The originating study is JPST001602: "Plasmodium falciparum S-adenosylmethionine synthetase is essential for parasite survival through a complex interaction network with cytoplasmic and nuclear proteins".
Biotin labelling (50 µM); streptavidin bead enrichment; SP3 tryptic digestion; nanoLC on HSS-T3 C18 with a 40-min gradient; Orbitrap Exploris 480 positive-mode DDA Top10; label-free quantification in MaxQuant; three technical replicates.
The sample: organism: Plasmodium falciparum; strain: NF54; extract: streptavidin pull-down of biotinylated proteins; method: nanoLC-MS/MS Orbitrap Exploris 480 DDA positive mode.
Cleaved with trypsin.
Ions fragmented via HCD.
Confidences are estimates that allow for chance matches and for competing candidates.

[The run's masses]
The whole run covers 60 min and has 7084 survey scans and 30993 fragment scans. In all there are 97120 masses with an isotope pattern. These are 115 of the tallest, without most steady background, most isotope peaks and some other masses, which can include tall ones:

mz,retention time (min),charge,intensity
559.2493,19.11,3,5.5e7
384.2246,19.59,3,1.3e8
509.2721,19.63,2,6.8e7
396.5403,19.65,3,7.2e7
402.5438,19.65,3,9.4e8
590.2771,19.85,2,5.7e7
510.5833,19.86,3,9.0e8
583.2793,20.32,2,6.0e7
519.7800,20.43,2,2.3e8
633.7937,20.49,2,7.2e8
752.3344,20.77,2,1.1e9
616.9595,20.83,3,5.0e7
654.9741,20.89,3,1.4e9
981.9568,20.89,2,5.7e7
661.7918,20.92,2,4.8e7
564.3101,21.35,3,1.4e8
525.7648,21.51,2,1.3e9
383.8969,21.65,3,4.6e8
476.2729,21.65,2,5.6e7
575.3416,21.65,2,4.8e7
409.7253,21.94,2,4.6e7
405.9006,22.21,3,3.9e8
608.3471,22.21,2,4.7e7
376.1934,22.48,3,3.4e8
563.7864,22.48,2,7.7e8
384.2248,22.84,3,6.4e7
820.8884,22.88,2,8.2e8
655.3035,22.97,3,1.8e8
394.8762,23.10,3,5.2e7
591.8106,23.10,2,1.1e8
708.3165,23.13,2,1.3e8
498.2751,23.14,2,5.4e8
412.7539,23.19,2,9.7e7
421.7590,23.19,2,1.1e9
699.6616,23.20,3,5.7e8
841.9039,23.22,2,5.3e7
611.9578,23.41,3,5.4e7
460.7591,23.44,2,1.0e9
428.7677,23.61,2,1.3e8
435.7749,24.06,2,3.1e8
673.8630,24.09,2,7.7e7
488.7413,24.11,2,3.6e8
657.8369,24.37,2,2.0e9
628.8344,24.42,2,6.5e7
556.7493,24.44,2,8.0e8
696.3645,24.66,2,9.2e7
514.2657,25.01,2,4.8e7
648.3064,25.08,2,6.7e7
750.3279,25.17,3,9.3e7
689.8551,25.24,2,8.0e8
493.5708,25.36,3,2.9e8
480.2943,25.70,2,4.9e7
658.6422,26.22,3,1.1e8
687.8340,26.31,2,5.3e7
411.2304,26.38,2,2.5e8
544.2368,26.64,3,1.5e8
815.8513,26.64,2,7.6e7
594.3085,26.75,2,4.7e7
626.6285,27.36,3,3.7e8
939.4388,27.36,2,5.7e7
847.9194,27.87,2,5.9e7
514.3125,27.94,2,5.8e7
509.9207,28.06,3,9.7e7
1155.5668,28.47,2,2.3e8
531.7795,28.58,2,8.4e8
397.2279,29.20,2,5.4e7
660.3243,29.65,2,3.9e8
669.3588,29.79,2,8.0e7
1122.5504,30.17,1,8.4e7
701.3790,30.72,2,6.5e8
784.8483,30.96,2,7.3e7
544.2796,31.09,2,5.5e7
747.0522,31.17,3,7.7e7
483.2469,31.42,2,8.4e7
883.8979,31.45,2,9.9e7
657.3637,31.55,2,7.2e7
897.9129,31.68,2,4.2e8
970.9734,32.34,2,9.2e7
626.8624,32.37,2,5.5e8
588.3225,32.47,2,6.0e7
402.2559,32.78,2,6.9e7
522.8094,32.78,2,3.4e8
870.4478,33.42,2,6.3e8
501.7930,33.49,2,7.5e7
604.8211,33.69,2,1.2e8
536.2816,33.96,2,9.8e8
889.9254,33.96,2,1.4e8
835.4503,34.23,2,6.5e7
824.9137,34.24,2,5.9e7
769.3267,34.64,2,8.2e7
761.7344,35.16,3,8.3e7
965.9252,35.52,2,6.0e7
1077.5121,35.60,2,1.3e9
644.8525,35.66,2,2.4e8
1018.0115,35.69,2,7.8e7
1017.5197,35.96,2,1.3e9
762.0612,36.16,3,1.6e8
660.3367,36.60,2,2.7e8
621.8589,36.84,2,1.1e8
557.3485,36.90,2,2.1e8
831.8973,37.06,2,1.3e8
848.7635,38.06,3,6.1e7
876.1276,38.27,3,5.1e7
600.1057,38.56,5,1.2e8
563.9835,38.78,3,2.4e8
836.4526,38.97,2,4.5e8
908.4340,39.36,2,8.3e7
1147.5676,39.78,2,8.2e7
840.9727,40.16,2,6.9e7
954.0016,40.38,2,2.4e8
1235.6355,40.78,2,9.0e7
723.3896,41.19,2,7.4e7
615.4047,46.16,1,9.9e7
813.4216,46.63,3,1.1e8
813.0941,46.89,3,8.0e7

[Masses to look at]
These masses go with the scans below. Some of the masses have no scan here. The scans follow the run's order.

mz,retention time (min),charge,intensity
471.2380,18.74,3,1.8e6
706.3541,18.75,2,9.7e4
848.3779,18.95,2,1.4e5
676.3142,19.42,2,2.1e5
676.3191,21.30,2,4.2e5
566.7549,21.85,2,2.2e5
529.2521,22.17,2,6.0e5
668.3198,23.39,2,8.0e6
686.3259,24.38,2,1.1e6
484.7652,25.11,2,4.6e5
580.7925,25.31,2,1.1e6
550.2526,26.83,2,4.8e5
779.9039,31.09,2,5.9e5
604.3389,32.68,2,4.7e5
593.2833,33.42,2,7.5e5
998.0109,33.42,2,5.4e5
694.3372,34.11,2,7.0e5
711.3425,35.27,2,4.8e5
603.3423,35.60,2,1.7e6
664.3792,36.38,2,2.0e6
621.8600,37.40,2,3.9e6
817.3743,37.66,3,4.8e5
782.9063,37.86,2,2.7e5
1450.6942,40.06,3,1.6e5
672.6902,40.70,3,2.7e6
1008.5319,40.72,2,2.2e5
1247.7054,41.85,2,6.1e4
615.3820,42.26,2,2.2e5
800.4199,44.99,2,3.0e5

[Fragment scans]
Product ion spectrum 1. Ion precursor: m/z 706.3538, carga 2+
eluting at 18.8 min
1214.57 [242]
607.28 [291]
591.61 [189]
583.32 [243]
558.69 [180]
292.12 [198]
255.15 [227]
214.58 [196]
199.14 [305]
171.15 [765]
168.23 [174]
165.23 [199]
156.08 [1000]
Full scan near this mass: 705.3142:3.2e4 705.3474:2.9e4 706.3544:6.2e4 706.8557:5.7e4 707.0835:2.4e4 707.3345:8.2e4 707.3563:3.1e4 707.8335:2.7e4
Sequences that fit:
  VVYSDQHSIQVH, fairly high
Fragment ions:
y1: 156.08
a2: 171.15
b2: 199.14
y2: 255.15
y5: 583.32
y10++: 607.28

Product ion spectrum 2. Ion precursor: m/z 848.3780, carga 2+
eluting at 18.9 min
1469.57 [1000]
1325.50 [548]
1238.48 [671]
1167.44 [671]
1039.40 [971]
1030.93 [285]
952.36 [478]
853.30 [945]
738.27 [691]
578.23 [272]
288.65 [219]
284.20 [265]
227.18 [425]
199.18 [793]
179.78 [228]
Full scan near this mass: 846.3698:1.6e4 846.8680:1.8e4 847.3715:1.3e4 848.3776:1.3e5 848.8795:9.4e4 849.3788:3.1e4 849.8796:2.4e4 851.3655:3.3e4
Sequences that fit:
  ILGSSAQSVDC[Carbamidomethyl]C[Carbamidomethyl]ENR, high
Fragment ions:
a2: 199.18
b2: 227.18
b3: 284.20
y4: 578.23
y5: 738.27
y6: 853.30
y7: 952.36
y8: 1039.40
y9: 1167.44
y10: 1238.48
y11: 1325.50
y13: 1469.57

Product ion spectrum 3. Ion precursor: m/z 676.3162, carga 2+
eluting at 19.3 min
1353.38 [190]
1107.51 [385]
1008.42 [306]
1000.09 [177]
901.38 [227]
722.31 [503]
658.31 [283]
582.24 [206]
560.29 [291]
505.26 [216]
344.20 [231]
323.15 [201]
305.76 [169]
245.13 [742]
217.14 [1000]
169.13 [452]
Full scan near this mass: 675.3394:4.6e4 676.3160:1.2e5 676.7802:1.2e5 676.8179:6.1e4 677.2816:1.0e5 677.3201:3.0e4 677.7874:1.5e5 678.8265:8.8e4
Sequences that fit:
  IMVANTPM[Oxidation]DTDK, fairly high
Fragment ions:
a2: 217.14
b2: 245.13
b3: 344.20
y6-CH4SO: 658.31
y6: 722.31
y9: 1008.42
y10: 1107.51

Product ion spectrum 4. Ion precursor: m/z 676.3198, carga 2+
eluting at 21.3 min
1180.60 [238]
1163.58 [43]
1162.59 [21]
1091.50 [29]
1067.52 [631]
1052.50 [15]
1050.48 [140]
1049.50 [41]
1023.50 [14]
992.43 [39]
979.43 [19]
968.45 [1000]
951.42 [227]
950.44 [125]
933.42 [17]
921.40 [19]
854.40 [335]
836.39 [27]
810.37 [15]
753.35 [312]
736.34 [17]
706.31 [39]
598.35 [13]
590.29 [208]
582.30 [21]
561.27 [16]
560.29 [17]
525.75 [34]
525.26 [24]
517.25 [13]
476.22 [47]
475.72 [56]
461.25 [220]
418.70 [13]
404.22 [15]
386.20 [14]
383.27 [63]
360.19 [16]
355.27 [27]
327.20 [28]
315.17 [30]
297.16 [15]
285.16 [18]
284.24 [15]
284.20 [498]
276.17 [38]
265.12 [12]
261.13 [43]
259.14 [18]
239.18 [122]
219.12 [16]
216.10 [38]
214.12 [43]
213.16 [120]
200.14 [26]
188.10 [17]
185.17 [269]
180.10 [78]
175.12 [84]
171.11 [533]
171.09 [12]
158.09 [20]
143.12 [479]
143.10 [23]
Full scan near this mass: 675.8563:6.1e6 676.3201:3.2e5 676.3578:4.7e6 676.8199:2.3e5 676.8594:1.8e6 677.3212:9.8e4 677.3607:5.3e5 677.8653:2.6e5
Sequences that fit:
  IM[Oxidation]VANTPMDTDK, fairly high
Fragment ions:
b2: 261.13
b3: 360.19
y6: 706.31
y8: 921.40
y9: 992.43
y10: 1091.50
Looks chimeric with: AVIVNTYEGQTR, 2+, precursor 675.86. Ions: b2 171.11, y1 175.12, y2 276.17, b3 284.20, y3 404.22, y4 461.25, y5 590.29, b6 598.35, y6 753.35, y7 854.40, y8 968.45, y9 1067.52, y10 1180.60

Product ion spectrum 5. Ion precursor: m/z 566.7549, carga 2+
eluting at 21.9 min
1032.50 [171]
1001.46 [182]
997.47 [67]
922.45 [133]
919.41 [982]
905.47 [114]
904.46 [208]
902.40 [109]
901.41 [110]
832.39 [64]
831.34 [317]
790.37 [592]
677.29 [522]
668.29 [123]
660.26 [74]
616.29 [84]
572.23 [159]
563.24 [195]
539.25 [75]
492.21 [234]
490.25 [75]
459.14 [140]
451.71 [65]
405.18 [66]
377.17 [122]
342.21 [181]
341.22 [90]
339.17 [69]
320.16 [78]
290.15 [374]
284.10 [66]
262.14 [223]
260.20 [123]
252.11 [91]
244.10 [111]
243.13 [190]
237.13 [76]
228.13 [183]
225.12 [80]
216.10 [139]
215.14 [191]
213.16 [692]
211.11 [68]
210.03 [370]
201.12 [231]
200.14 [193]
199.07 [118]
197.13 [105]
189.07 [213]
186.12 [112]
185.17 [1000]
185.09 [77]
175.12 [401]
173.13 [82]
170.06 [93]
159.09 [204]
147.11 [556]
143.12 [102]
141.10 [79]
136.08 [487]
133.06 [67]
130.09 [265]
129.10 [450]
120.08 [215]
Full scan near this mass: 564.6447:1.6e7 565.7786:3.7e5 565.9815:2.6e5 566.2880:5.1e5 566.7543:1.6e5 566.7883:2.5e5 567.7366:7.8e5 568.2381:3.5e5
Sequences that fit:
  MGIYENYDK, high
Fragment ions:
y1-H2O: 129.10
y1-NH3: 130.09
imm Y: 136.08
y1: 147.11
b2: 189.07
y2: 262.14
y4: 539.25
y5: 668.29
y6: 831.34
y8: 1001.46

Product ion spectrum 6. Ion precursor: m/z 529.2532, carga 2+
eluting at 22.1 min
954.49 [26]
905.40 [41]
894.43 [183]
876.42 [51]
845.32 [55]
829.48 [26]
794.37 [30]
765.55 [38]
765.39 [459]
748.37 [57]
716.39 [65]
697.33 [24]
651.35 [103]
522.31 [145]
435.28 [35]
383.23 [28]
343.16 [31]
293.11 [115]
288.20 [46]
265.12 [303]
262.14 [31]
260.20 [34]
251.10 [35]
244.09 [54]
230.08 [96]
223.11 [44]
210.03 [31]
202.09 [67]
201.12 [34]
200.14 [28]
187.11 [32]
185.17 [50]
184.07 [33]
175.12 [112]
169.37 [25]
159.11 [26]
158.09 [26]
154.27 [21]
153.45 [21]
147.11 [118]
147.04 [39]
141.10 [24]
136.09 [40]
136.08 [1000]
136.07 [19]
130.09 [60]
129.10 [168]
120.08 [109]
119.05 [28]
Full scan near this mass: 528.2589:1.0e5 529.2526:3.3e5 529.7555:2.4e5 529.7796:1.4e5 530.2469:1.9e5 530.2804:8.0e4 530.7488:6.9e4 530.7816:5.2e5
Sequences that fit:
  YENESFIR, high
Fragment ions:
imm F: 120.08
imm Y: 136.08
y1-NH3: 158.09
y1: 175.12
int(EN): 244.09
a2: 265.12
y2: 288.20
b2: 293.11
y3: 435.28
y4: 522.31
y5: 651.35
y6-NH3: 748.37
y6: 765.39
y7-H2O: 876.42
y7: 894.43

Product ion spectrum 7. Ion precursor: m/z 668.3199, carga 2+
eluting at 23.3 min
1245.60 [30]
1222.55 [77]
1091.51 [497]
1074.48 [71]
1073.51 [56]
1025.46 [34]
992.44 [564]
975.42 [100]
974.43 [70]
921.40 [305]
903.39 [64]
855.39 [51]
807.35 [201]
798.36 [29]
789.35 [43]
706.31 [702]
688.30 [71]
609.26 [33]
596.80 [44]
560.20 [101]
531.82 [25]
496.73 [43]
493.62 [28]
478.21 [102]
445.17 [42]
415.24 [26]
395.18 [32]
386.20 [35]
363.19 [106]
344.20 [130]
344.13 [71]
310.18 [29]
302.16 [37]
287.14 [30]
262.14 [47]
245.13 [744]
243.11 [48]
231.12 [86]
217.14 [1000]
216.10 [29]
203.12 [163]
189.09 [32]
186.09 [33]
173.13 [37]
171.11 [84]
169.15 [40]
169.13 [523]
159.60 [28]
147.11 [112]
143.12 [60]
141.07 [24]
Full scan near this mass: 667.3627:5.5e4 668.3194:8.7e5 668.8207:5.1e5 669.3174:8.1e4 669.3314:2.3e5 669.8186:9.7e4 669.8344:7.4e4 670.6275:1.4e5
Relative to scan 3, this peptide measures about 15.99 Da lighter. Recurring here: scan 3's b2 and b3. Shifted by that mass: that scan's y6 to 706.31, y9 to 992.44, y10 to 1091.51.
Sequences that fit:
  IMVANTPMDTDK, high
Fragment ions:
int(VA-CO): 143.12
y1: 147.11
int(VA): 171.11
int(AN): 186.09
int(MV-CO): 203.12
int(NT): 216.10
a2: 217.14
int(MV): 231.12
b2: 245.13
y2: 262.14
int(ANT): 287.14
int(MVA): 302.16
int(PMD): 344.13
b3: 344.20
y3: 363.19
int(VANT): 386.20
y7-H2O++: 395.18
b4: 415.24
y4: 478.21
y9++: 496.73
int(PMDTD): 560.20
y5: 609.26
y6-H2O: 688.30
y6: 706.31
y7-H2O: 789.35
y7: 807.35
y8-H2O: 903.39
y8: 921.40
y9-H2O: 974.43
y9: 992.44
y10-H2O: 1073.51
y10: 1091.51
y11: 1222.55

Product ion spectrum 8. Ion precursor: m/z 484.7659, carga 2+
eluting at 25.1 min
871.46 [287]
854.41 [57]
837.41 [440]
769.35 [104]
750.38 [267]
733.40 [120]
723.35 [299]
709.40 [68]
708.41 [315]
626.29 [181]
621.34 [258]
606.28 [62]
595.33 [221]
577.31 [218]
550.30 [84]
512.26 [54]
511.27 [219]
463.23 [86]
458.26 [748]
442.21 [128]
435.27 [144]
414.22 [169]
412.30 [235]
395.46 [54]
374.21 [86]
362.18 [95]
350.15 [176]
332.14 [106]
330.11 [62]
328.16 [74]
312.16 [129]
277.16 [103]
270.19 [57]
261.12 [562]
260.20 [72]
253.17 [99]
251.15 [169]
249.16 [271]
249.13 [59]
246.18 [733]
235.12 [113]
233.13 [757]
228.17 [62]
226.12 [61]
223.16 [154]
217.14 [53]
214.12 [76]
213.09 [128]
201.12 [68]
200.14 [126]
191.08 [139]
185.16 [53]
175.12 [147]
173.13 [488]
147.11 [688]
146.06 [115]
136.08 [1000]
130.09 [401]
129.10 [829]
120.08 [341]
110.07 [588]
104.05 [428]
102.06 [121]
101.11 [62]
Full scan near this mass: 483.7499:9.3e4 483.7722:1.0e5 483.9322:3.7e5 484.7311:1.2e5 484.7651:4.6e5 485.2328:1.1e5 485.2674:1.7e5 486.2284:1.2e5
Sequences that fit:
  PYIHPDVK, high
Fragment ions:
imm K: 101.11
imm H: 110.07
y1-H2O: 129.10
y1-NH3: 130.09
imm Y: 136.08
y1: 147.11
int(PD): 213.09
int(IH-CO): 223.16
y2-H2O: 228.17
a2: 233.13
int(HP): 235.12
y2: 246.18
int(YI-CO): 249.16
int(IH): 251.15
b2: 261.12
int(YI): 277.16
int(PDV): 312.16
int(HPD): 350.15
b6++: 362.18
b3: 374.21
int(YIH): 414.22
y4: 458.26
int(IHPD): 463.23
b4: 511.27
y5-H2O: 577.31
y5: 595.33
y6: 708.41
b6: 723.35
y7: 871.46

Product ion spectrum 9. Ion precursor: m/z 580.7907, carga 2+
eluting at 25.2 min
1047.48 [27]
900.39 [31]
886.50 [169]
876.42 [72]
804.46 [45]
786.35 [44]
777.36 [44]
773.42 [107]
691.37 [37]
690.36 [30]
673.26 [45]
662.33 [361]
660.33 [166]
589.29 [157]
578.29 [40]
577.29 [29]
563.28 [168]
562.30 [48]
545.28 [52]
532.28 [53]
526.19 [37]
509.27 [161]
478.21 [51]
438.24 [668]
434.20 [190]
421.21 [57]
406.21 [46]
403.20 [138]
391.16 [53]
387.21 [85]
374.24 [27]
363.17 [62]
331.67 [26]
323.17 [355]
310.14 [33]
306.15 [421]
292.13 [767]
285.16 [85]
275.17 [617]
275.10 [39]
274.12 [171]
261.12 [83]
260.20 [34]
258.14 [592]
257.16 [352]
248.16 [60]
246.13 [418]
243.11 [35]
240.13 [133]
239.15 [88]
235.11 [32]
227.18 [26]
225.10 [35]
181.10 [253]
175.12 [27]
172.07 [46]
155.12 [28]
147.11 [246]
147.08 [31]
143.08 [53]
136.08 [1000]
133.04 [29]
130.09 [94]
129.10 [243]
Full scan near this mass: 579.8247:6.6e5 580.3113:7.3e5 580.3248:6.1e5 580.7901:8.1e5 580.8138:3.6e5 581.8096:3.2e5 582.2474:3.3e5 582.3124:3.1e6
Sequences that fit:
  INGVDQC[Carbamidomethyl]NLK, low
  LNGVDQC[Carbamidomethyl]NLK, low
Fragment ions, taking the likeliest candidate:
y1-H2O: 129.10
y1-NH3: 130.09
imm C(cam): 133.04
y1: 147.11
a3: 257.16
y2: 260.20
b3: 285.16
y5++: 331.67
y3: 374.24
y5: 662.33
y6: 777.36
y7: 876.42
y9: 1047.48
Looks chimeric with: C[Carbamidomethyl]ILLAGPSGSGK, 2+, precursor 580.31. Ions: b2 274.12, b3 387.21, y6 532.28, y7 589.29, y8 660.33, y9 773.42, y10 886.50

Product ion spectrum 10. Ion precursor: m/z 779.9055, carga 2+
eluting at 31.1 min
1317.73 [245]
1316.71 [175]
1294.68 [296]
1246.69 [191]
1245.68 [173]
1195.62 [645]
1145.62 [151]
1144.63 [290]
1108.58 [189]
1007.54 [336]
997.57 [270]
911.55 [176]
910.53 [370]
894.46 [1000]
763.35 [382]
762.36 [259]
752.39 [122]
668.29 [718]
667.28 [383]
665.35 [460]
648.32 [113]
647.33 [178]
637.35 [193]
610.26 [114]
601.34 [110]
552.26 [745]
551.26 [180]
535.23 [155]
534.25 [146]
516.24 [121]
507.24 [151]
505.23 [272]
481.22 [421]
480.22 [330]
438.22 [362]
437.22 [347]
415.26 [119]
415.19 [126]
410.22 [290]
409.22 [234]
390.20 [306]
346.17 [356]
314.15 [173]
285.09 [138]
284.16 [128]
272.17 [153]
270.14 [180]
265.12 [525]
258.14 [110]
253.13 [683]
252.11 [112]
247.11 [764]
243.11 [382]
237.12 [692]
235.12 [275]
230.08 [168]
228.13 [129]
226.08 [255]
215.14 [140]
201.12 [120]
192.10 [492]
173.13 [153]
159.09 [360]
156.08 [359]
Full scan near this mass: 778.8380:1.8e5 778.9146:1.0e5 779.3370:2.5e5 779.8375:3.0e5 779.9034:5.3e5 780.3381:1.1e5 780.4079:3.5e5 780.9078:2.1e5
Sequences that fit:
  YTVSTIIIYDNEK, high
Fragment ions:
int(TV-CO): 173.13
int(TV): 201.12
int(TI): 215.14
a2: 237.12
b2-H2O: 247.11
y2-H2O: 258.14
b2: 265.12
b3-H2O: 346.17
y3: 390.20
int(STII): 415.26
y4: 505.23
b5: 552.26
b6: 665.35
y5: 668.29
y7: 894.46
y8: 1007.54
y9: 1108.58
y10: 1195.62
y11: 1294.68

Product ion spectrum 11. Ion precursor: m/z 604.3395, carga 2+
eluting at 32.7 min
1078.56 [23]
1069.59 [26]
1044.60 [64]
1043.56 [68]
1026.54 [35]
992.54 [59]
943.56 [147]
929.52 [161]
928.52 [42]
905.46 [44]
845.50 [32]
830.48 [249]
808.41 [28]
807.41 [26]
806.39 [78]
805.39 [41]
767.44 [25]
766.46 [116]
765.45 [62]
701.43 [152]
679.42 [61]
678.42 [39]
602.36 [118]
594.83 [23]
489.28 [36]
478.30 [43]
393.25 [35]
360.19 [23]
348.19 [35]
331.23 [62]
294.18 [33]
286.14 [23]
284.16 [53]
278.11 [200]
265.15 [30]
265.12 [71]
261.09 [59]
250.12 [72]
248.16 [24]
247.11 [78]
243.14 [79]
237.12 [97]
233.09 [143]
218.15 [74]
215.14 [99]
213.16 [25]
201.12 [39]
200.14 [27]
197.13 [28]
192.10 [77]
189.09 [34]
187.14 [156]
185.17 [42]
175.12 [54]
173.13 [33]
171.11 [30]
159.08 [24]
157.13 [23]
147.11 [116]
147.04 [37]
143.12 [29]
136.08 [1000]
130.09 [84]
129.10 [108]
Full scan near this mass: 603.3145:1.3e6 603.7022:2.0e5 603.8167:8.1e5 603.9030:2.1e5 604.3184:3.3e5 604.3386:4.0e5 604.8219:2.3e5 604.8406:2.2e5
Sequences that fit:
  YTIEVLNSIR, high
Fragment ions:
imm Y: 136.08
int(SI-CO): 173.13
y1: 175.12
int(VL-CO): 185.17
int(TI-CO): 187.14
int(TI-H2O): 197.13
int(SI): 201.12
int(VL): 213.16
int(TI): 215.14
a2: 237.12
int(IE): 243.14
b2-H2O: 247.11
b2: 265.12
b3-H2O: 360.19
y4: 489.28
y5: 602.36
y6: 701.43
y7: 830.48
y8: 943.56

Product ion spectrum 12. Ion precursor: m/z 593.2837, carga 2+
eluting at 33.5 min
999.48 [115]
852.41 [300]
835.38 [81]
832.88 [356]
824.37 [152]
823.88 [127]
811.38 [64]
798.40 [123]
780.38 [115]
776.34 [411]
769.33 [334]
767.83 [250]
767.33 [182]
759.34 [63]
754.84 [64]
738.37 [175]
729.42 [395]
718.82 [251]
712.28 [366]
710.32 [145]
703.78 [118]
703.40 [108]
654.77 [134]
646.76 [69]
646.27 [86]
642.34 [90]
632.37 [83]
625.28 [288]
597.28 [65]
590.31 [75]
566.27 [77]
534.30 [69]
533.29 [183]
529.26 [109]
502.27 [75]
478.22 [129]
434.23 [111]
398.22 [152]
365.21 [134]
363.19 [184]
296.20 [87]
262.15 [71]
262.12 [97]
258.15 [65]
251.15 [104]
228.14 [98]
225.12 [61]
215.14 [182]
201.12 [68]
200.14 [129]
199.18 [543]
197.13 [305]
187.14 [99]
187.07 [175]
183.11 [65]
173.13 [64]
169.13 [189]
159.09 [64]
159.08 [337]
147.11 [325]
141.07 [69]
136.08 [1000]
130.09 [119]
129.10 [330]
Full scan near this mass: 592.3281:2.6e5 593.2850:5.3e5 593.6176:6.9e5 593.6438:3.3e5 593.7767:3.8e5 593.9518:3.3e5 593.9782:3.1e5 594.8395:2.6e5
Sequences that fit:
  DAFNLFDTDK, fairly high
Fragment ions:
y1-H2O: 129.10
y1-NH3: 130.09
y1: 147.11
a2: 159.08
b2: 187.07
y3: 363.19
y4: 478.22
y5: 625.28
y6: 738.37
y7-NH3: 835.38
y7: 852.41
y8: 999.48

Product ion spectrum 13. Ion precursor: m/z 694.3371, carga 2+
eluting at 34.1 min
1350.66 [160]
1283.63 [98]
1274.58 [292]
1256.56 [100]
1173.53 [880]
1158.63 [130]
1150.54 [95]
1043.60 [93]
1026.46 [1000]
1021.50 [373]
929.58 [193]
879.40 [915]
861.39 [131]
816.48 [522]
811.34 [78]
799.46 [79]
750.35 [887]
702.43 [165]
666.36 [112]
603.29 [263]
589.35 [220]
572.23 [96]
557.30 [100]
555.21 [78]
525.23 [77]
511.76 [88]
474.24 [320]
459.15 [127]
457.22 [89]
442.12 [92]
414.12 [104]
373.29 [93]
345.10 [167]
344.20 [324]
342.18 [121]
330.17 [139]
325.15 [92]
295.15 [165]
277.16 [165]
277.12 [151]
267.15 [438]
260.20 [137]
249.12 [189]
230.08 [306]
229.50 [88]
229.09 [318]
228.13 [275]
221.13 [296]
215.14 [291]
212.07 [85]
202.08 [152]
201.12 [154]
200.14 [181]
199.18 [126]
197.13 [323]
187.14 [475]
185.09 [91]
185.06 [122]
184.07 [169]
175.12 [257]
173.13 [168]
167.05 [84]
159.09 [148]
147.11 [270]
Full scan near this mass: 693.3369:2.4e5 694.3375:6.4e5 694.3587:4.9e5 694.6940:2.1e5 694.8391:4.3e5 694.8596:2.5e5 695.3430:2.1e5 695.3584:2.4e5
Sequences that fit:
  ITFFEFENGQR, high
Fragment ions:
y1: 175.12
a2: 187.14
b2-H2O: 197.13
b2: 215.14
int(TF-CO): 221.13
int(TF): 249.12
int(FF-CO): 267.15
int(FE): 277.12
int(FF): 295.15
b3-H2O: 344.20
y4-NH3: 457.22
y4: 474.24
int(TFFE): 525.23
y5: 603.29
y6: 750.35
y7-H2O: 861.39
y7: 879.40
y8: 1026.46
y9: 1173.53
y10-H2O: 1256.56
y10: 1274.58
Looks chimeric with: NDDNINISEILK, 2+, precursor 694.36. Ions: y1 147.11, b2 230.08, y2 260.20, b3 345.10, b4 459.15, b5 572.23, y5 589.35, y6 702.43, y7 816.48, y10 1158.63

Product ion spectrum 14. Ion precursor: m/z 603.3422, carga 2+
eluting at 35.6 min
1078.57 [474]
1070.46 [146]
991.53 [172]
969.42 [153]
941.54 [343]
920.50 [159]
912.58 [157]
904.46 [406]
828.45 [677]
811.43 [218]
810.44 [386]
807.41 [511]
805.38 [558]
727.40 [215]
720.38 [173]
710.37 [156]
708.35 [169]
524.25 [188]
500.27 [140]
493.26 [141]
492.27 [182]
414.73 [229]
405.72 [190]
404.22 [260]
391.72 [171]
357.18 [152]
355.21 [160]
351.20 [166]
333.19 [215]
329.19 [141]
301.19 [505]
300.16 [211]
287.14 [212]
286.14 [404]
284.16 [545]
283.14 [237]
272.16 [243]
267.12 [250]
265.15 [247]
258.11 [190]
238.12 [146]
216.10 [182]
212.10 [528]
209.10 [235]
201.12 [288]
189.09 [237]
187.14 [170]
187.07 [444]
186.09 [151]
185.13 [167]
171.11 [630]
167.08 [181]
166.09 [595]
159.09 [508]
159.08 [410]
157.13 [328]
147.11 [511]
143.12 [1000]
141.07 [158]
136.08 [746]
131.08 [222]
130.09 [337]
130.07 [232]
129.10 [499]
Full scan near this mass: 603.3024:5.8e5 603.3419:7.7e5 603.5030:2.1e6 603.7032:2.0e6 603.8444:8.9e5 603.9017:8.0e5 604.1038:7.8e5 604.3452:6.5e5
Sequences that fit:
  KIEEINTLVF, high
Fragment ions:
y1: 166.09
y2: 265.15
b7-H2O++: 405.72
b7++: 414.73
b4: 500.27
b6-NH3: 710.37
b6: 727.40
b7-H2O: 810.44
b7-NH3: 811.43
b7: 828.45
b8: 941.54

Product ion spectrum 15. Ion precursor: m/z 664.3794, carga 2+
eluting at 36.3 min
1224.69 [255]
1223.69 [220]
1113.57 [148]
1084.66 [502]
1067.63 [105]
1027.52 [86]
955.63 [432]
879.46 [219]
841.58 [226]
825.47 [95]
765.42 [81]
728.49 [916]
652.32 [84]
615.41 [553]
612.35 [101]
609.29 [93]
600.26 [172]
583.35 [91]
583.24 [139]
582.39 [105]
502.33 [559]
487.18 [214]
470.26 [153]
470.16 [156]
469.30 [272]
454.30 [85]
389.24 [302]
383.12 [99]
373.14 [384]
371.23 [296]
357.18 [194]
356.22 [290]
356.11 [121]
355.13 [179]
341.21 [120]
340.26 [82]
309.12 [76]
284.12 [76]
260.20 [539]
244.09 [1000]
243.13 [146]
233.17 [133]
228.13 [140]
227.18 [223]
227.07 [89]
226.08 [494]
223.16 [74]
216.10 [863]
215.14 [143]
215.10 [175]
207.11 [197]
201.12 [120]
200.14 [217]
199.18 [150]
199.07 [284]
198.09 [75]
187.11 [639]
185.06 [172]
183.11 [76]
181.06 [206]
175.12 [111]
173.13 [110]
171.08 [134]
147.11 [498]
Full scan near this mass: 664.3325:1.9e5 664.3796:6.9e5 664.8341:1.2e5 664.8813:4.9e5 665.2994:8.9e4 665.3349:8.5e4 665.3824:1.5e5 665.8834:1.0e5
Sequences that fit:
  NEENILILEIK, high
Fragment ions:
y1: 147.11
int(IL-CO): 199.18
int(NI-CO): 200.14
int(LE-CO): 215.14
a2: 216.10
b2-H2O: 226.08
b2-NH3: 227.07
int(IL): 227.18
int(NI): 228.13
int(LE): 243.13
b2: 244.09
y2: 260.20
int(ILI): 340.26
b3-H2O: 355.13
b3-NH3: 356.11
int(ILE): 356.22
int(ENI): 357.18
y3-H2O: 371.23
b3: 373.14
y3: 389.24
int(NILI): 454.30
int(LILE): 469.30
b4-NH3: 470.16
b4: 487.18
y4: 502.33
b5-NH3: 583.24
b5: 600.26
y5: 615.41
y6: 728.49
y7: 841.58
y8: 955.63
y9-NH3: 1067.63
y9: 1084.66

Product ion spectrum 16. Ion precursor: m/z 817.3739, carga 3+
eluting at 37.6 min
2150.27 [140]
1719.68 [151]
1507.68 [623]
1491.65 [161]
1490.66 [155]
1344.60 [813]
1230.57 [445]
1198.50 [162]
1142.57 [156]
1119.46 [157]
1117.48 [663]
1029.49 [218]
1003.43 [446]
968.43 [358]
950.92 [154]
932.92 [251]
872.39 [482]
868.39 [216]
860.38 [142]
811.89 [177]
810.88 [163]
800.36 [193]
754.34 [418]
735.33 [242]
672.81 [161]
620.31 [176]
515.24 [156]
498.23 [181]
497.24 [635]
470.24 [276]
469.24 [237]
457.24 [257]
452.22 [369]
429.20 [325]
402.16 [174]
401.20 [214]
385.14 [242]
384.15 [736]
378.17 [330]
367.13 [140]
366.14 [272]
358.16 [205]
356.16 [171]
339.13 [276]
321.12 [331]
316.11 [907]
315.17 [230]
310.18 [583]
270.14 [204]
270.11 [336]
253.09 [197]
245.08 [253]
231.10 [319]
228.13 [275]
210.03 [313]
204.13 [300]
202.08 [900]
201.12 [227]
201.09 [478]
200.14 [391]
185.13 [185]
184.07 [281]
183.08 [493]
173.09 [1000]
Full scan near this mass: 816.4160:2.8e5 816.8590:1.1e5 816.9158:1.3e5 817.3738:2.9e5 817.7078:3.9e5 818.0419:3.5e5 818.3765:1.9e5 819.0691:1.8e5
Sequences that fit:
  EASNIAEDIYNLNMHDYFYK, high
Fragment ions:
a2: 173.09
b2-H2O: 183.08
int(SN-H2O): 184.07
int(NI-CO): 200.14
b2: 201.09
int(SN): 202.08
int(NI): 228.13
int(ED): 245.08
int(HD): 253.09
b3-H2O: 270.11
y2: 310.18
int(SNI): 315.17
int(AED): 316.11
int(EDI): 358.16
b4-H2O: 384.15
b4-NH3: 385.14
b4: 402.16
int(IAED): 429.20
y3: 457.24
b5-H2O: 497.24
b5-NH3: 498.23
b5: 515.24
y4: 620.31
y10++: 672.81
y5: 735.33
y11++: 754.34
y12++: 810.88
y13++: 868.39
y6: 872.39
y14++: 932.92
y15++: 968.43
y7: 1003.43
y8: 1117.48
y9: 1230.57
y10: 1344.60
y11-NH3: 1490.66
y11-NH3 M+1: 1491.65
y11: 1507.68

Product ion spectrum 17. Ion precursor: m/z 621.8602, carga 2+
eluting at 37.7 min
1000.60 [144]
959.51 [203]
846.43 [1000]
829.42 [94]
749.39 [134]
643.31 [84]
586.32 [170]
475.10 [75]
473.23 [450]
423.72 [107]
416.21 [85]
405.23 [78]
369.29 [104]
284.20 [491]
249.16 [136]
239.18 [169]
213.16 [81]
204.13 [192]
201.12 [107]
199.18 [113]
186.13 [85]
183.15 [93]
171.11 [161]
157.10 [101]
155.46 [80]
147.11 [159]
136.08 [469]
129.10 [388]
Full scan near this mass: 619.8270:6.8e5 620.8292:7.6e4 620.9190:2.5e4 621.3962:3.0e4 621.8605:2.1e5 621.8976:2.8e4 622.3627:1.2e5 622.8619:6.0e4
Sequences that fit:
  LGILPYLGPDGK, high
Fragment ions:
y1-H2O: 129.10
imm Y: 136.08
y1: 147.11
b2: 171.11
y2: 204.13
b3: 284.20
y4: 416.21
y8++: 423.72
y5: 473.23
y6: 586.32
int(PYLGPD): 643.31
y8: 846.43
y9: 959.51

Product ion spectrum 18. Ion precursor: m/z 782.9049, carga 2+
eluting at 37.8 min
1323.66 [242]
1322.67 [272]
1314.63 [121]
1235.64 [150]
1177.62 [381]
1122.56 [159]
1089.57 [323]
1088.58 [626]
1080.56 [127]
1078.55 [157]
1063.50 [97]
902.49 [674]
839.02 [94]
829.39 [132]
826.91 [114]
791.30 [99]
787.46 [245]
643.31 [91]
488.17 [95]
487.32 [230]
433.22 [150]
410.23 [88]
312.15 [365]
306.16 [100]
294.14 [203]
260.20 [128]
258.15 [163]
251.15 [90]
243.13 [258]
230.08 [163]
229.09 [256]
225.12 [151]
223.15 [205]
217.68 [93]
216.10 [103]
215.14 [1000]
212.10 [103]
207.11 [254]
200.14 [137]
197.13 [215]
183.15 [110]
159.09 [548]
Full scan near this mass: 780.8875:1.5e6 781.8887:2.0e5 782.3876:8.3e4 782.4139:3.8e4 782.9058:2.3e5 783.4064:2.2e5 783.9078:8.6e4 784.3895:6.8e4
Sequences that fit:
  EISFWDSNVNLIK, high
Fragment ions:
imm W: 159.09
a2: 215.14
b2-H2O: 225.12
b2: 243.13
y2: 260.20
b3-H2O: 312.15
y4: 487.32
y7: 787.46
y8: 902.49
y10: 1235.64
y11: 1322.67

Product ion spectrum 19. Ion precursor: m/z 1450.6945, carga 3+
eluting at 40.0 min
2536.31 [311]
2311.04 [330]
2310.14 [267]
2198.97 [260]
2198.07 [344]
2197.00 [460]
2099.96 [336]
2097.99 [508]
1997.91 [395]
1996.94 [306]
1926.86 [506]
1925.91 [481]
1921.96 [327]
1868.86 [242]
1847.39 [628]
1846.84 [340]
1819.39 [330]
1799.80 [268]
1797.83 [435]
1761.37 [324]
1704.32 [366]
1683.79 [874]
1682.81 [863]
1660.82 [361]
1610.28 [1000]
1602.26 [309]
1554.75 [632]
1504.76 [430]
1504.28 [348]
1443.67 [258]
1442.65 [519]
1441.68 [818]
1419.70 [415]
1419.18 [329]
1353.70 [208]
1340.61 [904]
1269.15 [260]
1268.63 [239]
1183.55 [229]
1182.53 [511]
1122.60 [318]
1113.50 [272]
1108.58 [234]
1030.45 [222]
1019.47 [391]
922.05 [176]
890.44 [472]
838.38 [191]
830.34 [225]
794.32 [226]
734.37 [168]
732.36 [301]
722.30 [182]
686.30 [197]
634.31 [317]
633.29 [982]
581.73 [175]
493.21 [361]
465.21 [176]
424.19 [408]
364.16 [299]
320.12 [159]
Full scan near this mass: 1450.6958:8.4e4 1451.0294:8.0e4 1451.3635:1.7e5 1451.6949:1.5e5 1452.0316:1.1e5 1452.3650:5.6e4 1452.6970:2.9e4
Sequences that fit: no reliable match

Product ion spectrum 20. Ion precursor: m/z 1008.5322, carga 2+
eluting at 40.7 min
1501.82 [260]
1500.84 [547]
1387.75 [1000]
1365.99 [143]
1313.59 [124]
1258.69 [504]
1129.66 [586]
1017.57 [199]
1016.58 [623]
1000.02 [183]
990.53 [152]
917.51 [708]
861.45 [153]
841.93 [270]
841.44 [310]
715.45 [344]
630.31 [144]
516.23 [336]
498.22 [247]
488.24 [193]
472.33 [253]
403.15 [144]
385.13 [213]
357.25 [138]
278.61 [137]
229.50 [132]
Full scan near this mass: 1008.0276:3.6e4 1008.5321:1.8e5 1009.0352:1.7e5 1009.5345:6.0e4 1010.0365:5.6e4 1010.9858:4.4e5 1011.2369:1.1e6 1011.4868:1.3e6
Sequences that fit:
  EADSLIEELVSDKDAIIR, high
Fragment ions:
b4-H2O: 385.13
b4: 403.15
y4: 472.33
a5: 488.24
b5-H2O: 498.22
b5: 516.23
y6: 715.45
y8: 917.51
precursor-NH3++: 1000.02
y9: 1016.58
y10: 1129.66
y11: 1258.69
y12: 1387.75
y13: 1500.84

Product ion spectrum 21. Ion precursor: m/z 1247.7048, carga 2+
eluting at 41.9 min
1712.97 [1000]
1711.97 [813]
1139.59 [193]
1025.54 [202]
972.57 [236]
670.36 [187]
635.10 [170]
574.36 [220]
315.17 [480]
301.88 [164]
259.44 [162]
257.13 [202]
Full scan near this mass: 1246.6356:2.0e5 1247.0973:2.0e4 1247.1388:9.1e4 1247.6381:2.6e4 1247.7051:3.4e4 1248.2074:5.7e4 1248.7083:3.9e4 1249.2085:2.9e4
Sequences that fit:
  NSIVQQIPSNNLTIGDIIIINSK, low
Fragment ions:
int(QQ): 257.13
b3: 315.17
y5: 574.36
b6: 670.36
y9: 972.57
y16: 1711.97
y16 M+1: 1712.97

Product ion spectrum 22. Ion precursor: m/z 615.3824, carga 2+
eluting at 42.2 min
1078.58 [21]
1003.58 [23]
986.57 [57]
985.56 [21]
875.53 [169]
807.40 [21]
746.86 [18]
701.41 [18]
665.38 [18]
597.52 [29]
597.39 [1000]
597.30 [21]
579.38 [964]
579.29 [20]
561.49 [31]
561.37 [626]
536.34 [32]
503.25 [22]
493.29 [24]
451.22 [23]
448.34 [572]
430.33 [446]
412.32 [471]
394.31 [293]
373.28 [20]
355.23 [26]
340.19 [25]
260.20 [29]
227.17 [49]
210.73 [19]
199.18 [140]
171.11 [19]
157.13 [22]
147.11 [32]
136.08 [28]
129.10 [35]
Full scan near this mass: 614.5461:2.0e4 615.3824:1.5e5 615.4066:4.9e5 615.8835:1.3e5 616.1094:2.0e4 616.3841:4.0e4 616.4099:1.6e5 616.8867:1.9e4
Sequences that fit:
  IIQPLEYLLK, fairly high
Fragment ions:
y1-H2O: 129.10
imm Y: 136.08
y1: 147.11
a2: 199.18
b2: 227.17
y2: 260.20
b3: 355.23
y3: 373.28
y8-H2O++: 493.29
y4: 536.34
y5: 665.38
y7: 875.53
y8-H2O: 985.56
y8-NH3: 986.57
y8: 1003.58

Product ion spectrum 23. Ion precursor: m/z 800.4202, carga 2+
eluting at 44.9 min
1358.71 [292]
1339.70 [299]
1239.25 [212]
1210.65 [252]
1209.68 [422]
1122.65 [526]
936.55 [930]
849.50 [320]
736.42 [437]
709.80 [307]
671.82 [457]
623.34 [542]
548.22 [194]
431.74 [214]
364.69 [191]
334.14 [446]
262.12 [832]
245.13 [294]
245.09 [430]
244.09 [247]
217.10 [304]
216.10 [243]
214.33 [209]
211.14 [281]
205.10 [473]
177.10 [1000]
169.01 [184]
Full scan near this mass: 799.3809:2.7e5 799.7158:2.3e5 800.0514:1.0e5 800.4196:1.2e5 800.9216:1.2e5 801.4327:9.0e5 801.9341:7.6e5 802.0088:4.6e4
Sequences that fit:
  FNESSVSILSELFK, high
Fragment ions:
int(NE-CO): 216.10
int(NE): 244.09
b2-NH3: 245.09
b2: 262.12
y5: 623.34
y6: 736.42
y7: 849.50
y8: 936.55
y10: 1122.65
y11: 1209.68

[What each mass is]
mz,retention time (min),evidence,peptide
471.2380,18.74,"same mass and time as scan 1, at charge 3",VVYSDQHSIQVH
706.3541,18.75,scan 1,VVYSDQHSIQVH
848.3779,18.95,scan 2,ILGSSAQSVDC[Carbamidomethyl]C[Carbamidomethyl]ENR
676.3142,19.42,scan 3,IMVANTPM[Oxidation]DTDK
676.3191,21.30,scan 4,IM[Oxidation]VANTPMDTDK
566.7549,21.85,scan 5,MGIYENYDK
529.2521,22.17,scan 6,YENESFIR
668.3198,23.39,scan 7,IMVANTPMDTDK
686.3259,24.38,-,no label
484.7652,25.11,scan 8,PYIHPDVK
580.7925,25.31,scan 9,INGVDQC[Carbamidomethyl]NLK (I or L uncertain)
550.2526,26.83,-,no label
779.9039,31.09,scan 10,YTVSTIIIYDNEK
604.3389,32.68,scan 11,YTIEVLNSIR
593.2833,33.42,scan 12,DAFNLFDTDK
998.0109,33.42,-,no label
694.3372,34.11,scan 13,ITFFEFENGQR
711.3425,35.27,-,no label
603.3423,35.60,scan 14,KIEEINTLVF
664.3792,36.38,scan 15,NEENILILEIK
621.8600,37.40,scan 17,LGILPYLGPDGK
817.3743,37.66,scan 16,EASNIAEDIYNLNMHDYFYK
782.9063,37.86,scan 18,EISFWDSNVNLIK
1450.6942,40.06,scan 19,no label
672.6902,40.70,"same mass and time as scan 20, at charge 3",EADSLIEELVSDKDAIIR
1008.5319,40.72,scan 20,EADSLIEELVSDKDAIIR
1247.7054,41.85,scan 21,NSIVQQIPSNNLTIGDIIIINSK (uncertain)
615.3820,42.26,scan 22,IIQPLEYLLK
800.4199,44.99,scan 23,FNESSVSILSELFK